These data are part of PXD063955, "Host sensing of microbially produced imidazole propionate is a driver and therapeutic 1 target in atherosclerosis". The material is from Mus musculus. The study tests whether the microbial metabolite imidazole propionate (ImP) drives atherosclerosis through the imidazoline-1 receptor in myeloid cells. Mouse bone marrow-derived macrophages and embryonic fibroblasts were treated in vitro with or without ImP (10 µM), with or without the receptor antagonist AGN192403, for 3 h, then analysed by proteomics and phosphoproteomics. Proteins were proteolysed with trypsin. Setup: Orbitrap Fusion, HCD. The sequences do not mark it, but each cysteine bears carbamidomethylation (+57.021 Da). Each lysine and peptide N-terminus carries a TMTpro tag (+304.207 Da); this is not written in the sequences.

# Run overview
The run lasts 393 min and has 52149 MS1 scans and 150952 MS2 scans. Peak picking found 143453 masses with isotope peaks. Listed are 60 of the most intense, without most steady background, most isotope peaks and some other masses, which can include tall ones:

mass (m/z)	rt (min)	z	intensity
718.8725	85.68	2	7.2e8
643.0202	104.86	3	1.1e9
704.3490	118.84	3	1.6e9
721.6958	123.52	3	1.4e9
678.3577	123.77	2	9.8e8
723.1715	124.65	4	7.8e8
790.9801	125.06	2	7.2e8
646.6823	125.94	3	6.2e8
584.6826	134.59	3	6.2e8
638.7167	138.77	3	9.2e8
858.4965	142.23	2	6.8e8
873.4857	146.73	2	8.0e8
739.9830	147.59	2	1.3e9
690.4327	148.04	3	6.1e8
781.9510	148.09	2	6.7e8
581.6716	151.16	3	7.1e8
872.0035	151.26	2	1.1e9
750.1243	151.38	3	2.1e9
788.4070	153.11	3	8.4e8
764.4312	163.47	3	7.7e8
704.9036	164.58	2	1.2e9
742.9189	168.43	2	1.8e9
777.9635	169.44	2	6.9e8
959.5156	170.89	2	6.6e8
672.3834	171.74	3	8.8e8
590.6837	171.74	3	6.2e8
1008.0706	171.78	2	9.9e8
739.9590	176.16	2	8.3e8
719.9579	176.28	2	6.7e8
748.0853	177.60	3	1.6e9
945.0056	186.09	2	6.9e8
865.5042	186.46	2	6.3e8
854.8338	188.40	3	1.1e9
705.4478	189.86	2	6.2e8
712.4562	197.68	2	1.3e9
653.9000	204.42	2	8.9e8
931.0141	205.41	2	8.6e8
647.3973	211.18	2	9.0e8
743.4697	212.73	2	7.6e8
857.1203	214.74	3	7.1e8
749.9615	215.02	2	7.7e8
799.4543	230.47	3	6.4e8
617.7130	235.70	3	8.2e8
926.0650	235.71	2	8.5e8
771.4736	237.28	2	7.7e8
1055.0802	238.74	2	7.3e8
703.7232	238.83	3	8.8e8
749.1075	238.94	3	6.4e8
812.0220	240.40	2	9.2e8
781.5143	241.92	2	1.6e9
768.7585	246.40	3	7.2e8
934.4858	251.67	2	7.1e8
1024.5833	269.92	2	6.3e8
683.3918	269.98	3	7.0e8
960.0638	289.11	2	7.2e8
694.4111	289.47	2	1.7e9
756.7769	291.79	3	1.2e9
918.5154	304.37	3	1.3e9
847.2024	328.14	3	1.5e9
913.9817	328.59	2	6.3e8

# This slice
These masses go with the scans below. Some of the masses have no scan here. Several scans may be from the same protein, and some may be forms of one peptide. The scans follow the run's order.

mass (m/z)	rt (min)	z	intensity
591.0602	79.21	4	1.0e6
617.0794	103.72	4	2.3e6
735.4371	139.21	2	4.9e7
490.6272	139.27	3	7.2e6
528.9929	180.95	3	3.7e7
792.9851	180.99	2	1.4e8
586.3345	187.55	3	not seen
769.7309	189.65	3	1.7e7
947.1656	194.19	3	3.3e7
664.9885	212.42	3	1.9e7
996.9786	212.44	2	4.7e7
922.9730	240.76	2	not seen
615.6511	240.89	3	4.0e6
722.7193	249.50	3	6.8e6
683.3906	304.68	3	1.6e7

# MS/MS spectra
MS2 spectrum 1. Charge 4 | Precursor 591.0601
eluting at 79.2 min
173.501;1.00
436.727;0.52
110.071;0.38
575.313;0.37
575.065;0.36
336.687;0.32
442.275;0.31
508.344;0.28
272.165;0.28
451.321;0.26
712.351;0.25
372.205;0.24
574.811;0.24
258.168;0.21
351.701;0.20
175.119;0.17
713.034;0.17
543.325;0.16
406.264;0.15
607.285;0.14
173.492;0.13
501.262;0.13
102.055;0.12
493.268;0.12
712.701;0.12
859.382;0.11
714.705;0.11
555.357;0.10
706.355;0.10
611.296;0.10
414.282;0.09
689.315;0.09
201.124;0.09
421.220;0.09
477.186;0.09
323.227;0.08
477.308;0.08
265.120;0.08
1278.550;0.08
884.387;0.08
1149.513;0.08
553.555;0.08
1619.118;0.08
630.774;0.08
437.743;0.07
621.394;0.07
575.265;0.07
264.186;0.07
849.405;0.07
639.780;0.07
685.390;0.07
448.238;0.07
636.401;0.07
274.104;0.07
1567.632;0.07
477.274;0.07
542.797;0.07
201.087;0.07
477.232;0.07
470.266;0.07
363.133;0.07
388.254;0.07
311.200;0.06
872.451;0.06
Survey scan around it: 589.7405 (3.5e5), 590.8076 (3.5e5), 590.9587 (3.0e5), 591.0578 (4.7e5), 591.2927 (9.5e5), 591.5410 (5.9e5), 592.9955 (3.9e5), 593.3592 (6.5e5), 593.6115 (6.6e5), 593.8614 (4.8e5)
Ion assignments: none
Rank 1: unassigned

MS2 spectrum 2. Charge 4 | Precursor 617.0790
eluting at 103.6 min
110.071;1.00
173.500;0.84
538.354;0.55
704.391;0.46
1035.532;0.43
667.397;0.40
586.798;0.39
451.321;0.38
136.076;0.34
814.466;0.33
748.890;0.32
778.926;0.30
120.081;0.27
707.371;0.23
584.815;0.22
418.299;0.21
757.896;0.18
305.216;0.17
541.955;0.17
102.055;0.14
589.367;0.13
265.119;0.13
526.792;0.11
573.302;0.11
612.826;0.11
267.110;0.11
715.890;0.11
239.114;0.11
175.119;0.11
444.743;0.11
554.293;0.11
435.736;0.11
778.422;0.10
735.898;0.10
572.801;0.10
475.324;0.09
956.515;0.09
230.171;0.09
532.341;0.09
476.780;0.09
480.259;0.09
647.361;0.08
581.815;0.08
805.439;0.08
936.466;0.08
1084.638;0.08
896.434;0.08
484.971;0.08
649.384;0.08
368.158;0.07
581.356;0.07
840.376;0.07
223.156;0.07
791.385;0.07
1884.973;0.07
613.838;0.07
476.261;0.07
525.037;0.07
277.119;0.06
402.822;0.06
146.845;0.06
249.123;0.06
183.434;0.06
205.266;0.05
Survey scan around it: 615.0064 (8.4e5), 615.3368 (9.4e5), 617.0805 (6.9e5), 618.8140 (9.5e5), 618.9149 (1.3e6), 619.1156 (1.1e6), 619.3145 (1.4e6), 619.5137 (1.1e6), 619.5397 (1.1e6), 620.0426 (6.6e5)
Ion assignments: 451.321 [y1 +K], 538.354 [y2 +S], 667.397 [y3 +E], 814.466 [y4 +F], 476.261 [y5++ +H], 526.792 [y6++ +T], 647.361 [y8++ +IQ], 715.890 [y9++ +H], 554.293 [y11+++ +TE], 418.299 [b1 +I], 475.324 [b2 +G], 532.341 [b3 +G], 589.367 [b4 +G], 704.391 [b5 +D], 805.439 [b6 +T], 1035.532 [b8 +TE], 586.798 [b9++ +H], 707.371 [b11++ +IQ], 757.896 [b12++ +T], 649.384 [y3-H2O], 581.815 [y7-H2O++], 748.890 [b12-H2O++], 612.826 [prec-NH3++++], 239.114 [int(TH)], 249.123 [int(FE-CO)], 267.110 [int(EH)], 277.119 [int(FE)], 368.158 [int(TEH)], 480.259 [int(HIQT)], 102.055 [imm E], 110.071 [imm H], 120.081 [imm F], 305.216 [tag ion]
Rank 1: IGGGDTTEHIQTHFESK (70%) / LGGGDTTEHIQTHFESK (25%)
From: AT-rich interactive domain-containing protein 1A (Arid1a, A2BH40) (or a close relative)

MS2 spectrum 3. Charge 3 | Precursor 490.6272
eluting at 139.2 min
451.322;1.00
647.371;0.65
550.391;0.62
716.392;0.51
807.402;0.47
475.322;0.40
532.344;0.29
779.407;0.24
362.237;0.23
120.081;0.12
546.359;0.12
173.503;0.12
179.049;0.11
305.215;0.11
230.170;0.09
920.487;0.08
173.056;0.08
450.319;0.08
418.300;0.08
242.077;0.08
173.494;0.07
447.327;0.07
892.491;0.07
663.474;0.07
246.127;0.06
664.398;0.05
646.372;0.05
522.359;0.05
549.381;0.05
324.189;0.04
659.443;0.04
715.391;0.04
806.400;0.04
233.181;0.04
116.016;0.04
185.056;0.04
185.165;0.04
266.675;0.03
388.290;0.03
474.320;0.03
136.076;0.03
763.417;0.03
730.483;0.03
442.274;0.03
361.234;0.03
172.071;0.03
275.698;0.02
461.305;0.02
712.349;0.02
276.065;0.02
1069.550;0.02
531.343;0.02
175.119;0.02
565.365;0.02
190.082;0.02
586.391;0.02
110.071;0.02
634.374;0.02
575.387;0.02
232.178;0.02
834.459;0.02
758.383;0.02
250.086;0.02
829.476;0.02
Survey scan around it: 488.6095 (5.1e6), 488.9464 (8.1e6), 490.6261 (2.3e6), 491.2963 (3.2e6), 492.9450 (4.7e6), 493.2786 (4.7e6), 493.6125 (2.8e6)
Ion assignments: 451.322 [y1 +K], 550.391 [y2 +V], 275.698 [y2++], 663.474 [y3 +L], 362.237 [b1 +G], 475.322 [b2 +L], 532.344 [b3 +G], 647.371 [b4 +D], 807.402 [b5 +C], 920.487 [b6 +L], 447.327 [a2], 779.407 [a5], 892.491 [a6], 173.056 [int(GD)], 276.065 [int(DC)], 305.215 [tag ion]
Rank 1: GLGDCLVK (99%)
From: ADP/ATP translocase 2 (Slc25a5, P51881)

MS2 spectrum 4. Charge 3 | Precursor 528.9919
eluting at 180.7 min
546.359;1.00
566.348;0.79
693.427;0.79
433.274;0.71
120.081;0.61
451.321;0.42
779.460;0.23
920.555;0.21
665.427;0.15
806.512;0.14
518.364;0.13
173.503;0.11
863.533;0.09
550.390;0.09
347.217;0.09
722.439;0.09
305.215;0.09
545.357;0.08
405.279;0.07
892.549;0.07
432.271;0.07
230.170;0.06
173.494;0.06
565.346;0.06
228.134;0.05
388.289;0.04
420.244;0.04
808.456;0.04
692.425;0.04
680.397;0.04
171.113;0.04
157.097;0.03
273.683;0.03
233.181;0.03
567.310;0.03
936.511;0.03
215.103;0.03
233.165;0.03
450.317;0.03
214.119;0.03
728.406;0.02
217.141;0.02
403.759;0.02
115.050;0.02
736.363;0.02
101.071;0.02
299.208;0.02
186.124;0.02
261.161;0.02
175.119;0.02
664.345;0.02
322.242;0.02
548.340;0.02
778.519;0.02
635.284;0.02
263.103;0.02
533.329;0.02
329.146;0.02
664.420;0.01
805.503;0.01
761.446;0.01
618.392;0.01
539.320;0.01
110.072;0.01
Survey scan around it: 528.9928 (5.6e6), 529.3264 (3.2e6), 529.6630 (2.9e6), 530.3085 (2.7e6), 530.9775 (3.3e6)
Ion assignments: 451.321 [y1 +K], 566.348 [y2 +D], 722.439 [y4 +GV], 779.460 [y5 +G], 892.549 [y6 +L], 433.274 [b1 +Q], 546.359 [b2 +I], 693.427 [b3 +F], 806.512 [b4 +L], 863.533 [b5 +G], 920.555 [b6 +G], 548.340 [y2-H2O], 761.446 [y5-H2O], 405.279 [a1], 518.364 [a2], 778.519 [a4], 115.050 [int(GG)], 157.097 [int(GV)], 171.113 [int(LG)], 214.119 [int(GGV)], 215.103 [int(VD)], 228.134 [int(LGG)], 233.165 [int(IF-CO)], 261.161 [int(IF)], 329.146 [int(GGVD)], 101.071 [imm Q], 120.081 [imm F], 305.215 [tag ion]
Rank 1: QIFLGGVDK (99%)
From: ADP/ATP translocase 2 (Slc25a5, P51881)

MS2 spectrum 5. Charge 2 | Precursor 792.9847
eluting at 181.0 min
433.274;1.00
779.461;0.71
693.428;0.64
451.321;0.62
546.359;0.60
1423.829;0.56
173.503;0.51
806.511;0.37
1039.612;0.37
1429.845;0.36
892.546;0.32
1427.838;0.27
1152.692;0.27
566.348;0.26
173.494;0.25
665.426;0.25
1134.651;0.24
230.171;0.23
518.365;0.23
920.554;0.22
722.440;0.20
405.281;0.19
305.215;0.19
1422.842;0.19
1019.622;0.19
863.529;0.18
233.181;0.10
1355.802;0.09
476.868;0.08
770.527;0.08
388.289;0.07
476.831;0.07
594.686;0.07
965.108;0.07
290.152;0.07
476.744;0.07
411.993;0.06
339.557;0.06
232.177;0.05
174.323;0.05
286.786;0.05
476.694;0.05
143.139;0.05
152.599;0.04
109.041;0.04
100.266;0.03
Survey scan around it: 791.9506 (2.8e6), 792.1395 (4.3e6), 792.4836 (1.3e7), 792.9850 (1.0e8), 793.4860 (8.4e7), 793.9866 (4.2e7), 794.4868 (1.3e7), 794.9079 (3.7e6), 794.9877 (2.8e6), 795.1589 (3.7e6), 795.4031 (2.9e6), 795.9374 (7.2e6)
The same neutral mass as scan 4, in a different charge state and at about the same time. Recurring here: that scan's b4, b5, b6, y1, y2, y4, y5 and y6.
Ion assignments: 451.321 [y1 +K], 566.348 [y2 +D], 722.440 [y4 +GV], 779.461 [y5 +G], 892.546 [y6 +L], 1039.612 [y7 +F], 1152.692 [y8 +I], 433.274 [b1 +Q], 546.359 [b2 +I], 693.428 [b3 +F], 806.511 [b4 +L], 863.529 [b5 +G], 920.554 [b6 +G], 1019.622 [b7 +V], 1134.651 [b8 +D], 405.281 [a1], 518.365 [a2], 305.215 [tag ion]
Rank 1: QIFLGGVDK (99%)
From: ADP/ATP translocase 2 (Slc25a5, P51881)

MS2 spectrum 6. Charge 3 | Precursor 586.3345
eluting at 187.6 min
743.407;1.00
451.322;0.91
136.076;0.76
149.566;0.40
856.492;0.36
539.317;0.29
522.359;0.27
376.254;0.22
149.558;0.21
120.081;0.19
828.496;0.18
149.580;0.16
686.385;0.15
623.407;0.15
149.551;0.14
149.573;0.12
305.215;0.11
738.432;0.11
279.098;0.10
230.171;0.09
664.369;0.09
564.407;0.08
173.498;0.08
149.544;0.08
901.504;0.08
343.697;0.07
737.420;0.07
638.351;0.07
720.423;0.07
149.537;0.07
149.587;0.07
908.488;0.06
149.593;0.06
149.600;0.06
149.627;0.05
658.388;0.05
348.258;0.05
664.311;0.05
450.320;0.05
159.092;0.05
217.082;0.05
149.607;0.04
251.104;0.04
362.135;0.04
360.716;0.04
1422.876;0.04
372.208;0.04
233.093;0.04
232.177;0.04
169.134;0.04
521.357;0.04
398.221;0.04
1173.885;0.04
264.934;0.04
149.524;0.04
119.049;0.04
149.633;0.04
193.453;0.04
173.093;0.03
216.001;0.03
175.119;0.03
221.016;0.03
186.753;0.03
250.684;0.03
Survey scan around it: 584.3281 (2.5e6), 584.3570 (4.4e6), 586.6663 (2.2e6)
Ion assignments: 451.322 [y1 +K], 522.359 [y2 +A], 623.407 [y3 +T], 738.432 [y4 +D], 901.504 [y5 +Y], 376.254 [b1 +A], 539.317 [b2 +Y], 686.385 [b3 +F], 743.407 [b4 +G], 856.492 [b5 +I], 720.423 [y4-H2O], 360.716 [y4-H2O++], 348.258 [a1], 658.388 [a3], 828.496 [a5], 173.093 [int(TA)], 217.082 [int(DT)], 251.104 [int(YD-CO)], 279.098 [int(YD)], 120.081 [imm F], 136.076 [imm Y], 305.215 [tag ion]
Rank 1: AYFGIYDTAK (99%)
From: ADP/ATP translocase 2 (Slc25a5, P51881)

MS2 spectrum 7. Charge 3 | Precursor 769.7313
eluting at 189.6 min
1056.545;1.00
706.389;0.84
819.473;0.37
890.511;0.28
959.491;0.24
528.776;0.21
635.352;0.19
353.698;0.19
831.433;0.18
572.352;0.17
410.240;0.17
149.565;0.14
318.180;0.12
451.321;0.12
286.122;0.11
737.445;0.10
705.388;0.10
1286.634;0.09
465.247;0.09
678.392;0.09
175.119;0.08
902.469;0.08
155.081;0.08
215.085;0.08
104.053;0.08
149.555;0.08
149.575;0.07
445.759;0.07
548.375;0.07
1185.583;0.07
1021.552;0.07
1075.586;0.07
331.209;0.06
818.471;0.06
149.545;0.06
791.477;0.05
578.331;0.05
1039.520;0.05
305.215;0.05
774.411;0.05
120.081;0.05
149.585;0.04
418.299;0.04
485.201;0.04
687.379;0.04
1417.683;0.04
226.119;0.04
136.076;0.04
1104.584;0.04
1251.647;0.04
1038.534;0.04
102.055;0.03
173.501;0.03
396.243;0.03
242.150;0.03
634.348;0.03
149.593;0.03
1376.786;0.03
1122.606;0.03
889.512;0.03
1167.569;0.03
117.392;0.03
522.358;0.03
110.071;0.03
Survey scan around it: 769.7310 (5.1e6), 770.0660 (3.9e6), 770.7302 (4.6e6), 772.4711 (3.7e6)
Ion assignments: 175.119 [y1 +R], 331.209 [y3 +GV], 572.352 [y5 +LQ], 687.379 [y6 +D], 774.411 [y7 +S], 831.433 [y8 +G], 902.469 [y9 +A], 959.491 [y10 +G], 1056.545 [y11 +P], 528.776 [y11++], 1185.583 [y12 +E], 1286.634 [y13 +T], 1417.683 [y14 +M], 465.247 [b1 +C], 578.331 [b2 +I], 635.352 [b3 +G], 706.389 [b4 +A], 819.473 [b5 +I], 890.511 [b6 +A], 1021.552 [b7 +M], 1122.606 [b8 +T], 1251.647 [b9 +E], 1038.534 [y11-H2O], 1039.520 [y11-NH3], 1167.569 [y12-H2O], 1104.584 [b8-H2O], 678.392 [a4], 791.477 [a5], 155.081 [int(PG)], 226.119 [int(PGA)], 242.150 [int(LQ)], 485.201 [int(PGAGSD)], 102.055 [imm E], 104.053 [imm M], 305.215 [tag ion]
Rank 1: CIGAIAMTEPGAGSDLQGVR (99%)
From: Long-chain specific acyl-CoA dehydrogenase, mitochondrial (Acadl, P51174)

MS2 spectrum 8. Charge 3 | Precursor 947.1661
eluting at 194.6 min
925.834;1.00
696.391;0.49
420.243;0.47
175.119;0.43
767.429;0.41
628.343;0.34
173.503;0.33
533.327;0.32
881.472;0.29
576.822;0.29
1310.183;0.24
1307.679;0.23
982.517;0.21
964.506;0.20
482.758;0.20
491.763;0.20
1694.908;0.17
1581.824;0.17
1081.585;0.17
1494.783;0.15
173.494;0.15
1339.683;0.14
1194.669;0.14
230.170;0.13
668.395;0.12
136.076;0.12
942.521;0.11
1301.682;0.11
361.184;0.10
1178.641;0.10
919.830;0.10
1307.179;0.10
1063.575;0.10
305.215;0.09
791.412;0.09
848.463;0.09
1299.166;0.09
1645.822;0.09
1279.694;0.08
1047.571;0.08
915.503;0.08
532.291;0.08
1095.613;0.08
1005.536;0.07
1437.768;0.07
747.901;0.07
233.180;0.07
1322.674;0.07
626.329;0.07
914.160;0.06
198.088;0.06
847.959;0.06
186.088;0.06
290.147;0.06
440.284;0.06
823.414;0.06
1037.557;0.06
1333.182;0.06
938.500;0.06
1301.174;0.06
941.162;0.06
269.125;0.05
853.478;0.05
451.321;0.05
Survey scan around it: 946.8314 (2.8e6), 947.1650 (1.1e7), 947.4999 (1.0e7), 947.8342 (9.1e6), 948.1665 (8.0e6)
Ion assignments: none
Rank 1: unknown

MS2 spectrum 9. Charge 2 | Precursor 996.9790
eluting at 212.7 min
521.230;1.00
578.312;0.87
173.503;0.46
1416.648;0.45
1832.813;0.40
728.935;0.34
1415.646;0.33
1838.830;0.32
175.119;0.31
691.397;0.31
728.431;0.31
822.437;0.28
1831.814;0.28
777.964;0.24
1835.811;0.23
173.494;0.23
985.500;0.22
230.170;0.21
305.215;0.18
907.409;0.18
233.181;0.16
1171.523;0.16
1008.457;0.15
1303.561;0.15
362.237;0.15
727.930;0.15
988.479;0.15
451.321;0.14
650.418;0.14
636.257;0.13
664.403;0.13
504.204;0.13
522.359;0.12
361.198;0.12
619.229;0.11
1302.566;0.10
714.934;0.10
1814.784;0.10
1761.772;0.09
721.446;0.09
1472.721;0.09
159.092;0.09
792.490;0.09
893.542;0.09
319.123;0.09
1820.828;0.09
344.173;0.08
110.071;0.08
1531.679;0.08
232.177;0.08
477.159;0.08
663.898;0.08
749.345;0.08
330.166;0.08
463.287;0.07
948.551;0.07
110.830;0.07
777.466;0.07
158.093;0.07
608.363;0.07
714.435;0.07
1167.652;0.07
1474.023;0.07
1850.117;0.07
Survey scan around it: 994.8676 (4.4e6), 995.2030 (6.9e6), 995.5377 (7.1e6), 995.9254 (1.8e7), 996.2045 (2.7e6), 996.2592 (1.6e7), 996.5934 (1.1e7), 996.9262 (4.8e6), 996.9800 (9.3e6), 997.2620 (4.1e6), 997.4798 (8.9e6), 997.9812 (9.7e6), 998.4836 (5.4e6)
Ion assignments: 175.119 [y1 +R], 361.198 [y2 +W], 521.230 [y3 +C], 636.257 [y4 +D], 749.345 [y5 +L], 907.409 [y7 +GT], 1008.457 [y8 +T], 1171.523 [y9 +Y], 1302.566 [y10 +M], 1415.646 [y11 +I], 362.237 [b1 +G], 463.287 [b2 +T], 578.312 [b3 +D], 691.397 [b4 +I], 822.437 [b5 +M], 985.500 [b6 +Y], 1472.721 [b11], 158.093 [y1-NH3], 344.173 [y2-NH3], 504.204 [y3-NH3], 619.229 [y4-NH3], 330.166 [int(TDI)], 159.092 [imm W], 305.215 [tag ion], 1303.561 [y10 isotope], 1416.648 [y11 isotope]
Rank 1: GTDIMYTGTLDCWR (99%)
From: ADP/ATP translocase 2 (Slc25a5, P51881)

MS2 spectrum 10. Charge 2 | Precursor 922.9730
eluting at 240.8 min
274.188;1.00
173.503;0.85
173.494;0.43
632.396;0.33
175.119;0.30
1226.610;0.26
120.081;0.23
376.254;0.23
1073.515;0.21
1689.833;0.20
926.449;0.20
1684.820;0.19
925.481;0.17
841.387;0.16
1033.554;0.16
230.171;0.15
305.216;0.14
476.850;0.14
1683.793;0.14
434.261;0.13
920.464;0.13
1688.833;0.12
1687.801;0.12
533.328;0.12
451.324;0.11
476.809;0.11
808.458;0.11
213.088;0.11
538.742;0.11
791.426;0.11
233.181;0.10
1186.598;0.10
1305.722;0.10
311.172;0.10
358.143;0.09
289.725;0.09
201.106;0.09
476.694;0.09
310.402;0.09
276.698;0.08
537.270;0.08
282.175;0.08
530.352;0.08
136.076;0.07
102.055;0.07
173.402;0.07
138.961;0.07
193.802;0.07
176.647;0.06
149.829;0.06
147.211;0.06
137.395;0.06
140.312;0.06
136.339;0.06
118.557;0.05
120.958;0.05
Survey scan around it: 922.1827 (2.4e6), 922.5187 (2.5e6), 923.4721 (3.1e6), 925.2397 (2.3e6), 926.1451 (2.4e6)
Ion assignments: 175.119 [y1 +R], 274.188 [y2 +V], 925.481 [y7], 1226.610 [y10 +TAE], 376.254 [b1 +A], 791.426 [b5], 920.464 [b6 +E], 1033.554 [b7 +L], 537.270 [int(ELFF)], 102.055 [imm E], 120.081 [imm F], 305.216 [tag ion]
Rank 1: AQDTAELFFEDVR (99%)
From: Long-chain specific acyl-CoA dehydrogenase, mitochondrial (Acadl, P51174)

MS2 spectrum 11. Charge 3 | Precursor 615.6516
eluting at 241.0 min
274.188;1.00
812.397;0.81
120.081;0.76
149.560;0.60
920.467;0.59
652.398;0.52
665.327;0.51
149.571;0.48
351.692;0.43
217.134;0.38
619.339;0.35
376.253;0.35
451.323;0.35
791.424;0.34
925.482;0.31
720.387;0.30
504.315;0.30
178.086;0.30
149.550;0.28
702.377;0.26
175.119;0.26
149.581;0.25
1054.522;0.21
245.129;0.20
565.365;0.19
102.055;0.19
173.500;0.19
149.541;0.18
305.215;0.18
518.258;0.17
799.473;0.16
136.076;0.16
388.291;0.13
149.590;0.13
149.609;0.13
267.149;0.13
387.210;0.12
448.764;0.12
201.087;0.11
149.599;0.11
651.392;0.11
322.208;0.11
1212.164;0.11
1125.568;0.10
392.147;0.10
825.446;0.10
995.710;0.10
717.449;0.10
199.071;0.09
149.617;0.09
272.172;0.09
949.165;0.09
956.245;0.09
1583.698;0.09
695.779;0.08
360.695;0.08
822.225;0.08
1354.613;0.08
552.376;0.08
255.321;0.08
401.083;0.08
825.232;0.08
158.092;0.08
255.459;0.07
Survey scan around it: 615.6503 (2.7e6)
Same neutral mass as scan 10, in a different charge state and at about the same time. Shared peaks include scan 10's b1, b5, b6, y1, y2 and y7.
Ion assignments: 175.119 [y1 +R], 274.188 [y2 +V], 518.258 [y4 +ED], 665.327 [y5 +F], 812.397 [y6 +F], 925.482 [y7 +L], 1054.522 [y8 +E], 1125.568 [y9 +A], 376.253 [b1 +A], 504.315 [b2 +Q], 619.339 [b3 +D], 720.387 [b4 +T], 791.424 [b5 +A], 920.467 [b6 +E], 158.092 [y1-NH3], 702.377 [b4-H2O], 201.087 [int(AE)], 392.147 [int(FED)], 102.055 [imm E], 120.081 [imm F], 305.215 [tag ion]
Rank 1: AQDTAELFFEDVR (99%)
From: Long-chain specific acyl-CoA dehydrogenase, mitochondrial (Acadl, P51174)

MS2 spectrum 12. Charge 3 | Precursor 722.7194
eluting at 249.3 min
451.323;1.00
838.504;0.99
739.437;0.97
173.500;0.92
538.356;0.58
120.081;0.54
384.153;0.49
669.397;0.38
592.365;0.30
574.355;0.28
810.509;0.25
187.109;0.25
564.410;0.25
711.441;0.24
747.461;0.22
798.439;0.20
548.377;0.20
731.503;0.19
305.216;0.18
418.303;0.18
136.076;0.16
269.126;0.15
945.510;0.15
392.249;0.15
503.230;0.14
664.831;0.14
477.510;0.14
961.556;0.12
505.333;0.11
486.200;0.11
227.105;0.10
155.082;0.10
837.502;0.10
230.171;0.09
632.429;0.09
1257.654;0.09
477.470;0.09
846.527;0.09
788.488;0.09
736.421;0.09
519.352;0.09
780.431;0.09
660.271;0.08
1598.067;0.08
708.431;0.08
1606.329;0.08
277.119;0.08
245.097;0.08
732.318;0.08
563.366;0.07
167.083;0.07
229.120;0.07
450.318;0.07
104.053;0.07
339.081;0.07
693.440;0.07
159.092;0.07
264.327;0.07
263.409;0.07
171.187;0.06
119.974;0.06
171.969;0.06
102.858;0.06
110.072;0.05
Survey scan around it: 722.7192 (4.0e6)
Ion assignments: 451.323 [y1 +K], 538.356 [y2 +S], 669.397 [y3 +M], 798.439 [y4 +E], 945.510 [y5 +F], 664.831 [y9++], 392.249 [b1 +S], 505.333 [b2 +L], 592.365 [b3 +S], 739.437 [b4 +F], 838.504 [b5 +V], 780.431 [y4-H2O], 574.355 [b3-H2O], 711.441 [a4], 810.509 [a5], 155.082 [int(PG)], 269.126 [int(PGN)], 277.119 [int(FE)], 384.153 [int(PGND)], 660.271 [int(PGNDFE)], 104.053 [imm M], 120.081 [imm F], 305.216 [tag ion]
Rank 1: SLSFVPGNDFEMSK (99%)
From: AT-rich interactive domain-containing protein 1A (Arid1a, A2BH40)

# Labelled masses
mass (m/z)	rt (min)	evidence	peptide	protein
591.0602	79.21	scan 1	not assigned	-
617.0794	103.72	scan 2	IGGGDTTEHIQTHFESK (I or L uncertain)	Arid1a (or a close relative)
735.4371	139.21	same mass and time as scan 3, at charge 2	GLGDCLVK	Slc25a5
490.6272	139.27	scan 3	GLGDCLVK	Slc25a5
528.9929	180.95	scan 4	QIFLGGVDK	Slc25a5
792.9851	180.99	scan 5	QIFLGGVDK	Slc25a5
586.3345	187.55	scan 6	AYFGIYDTAK	Slc25a5
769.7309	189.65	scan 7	CIGAIAMTEPGAGSDLQGVR	Acadl
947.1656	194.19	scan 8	not assigned	-
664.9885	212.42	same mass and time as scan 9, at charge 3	GTDIMYTGTLDCWR	Slc25a5
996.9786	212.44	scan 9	GTDIMYTGTLDCWR	Slc25a5
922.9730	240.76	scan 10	AQDTAELFFEDVR	Acadl
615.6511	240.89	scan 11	AQDTAELFFEDVR	Acadl
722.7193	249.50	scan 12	SLSFVPGNDFEMSK	Arid1a
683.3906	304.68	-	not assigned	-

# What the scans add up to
- Scans 2 and 12: 2 peptides of AT-rich interactive domain-containing protein 1A (Arid1a, A2BH40). These scans cover residues 1844-1860 and 1988-2001 of its 2283 residues. 1 of the peptides could also come from a close relative.
- Scans 3, 4, 5, 6 and 9: 4 peptides of ADP/ATP translocase 2 (Slc25a5, P51881). These scans cover residues 97-105, 156-163, 190-199 and 246-259 of its 298 residues.
- Scans 7, 10 and 11: 2 peptides of Long-chain specific acyl-CoA dehydrogenase, mitochondrial (Acadl, P51174). These scans cover residues 166-185 and 255-267 of its 430 residues.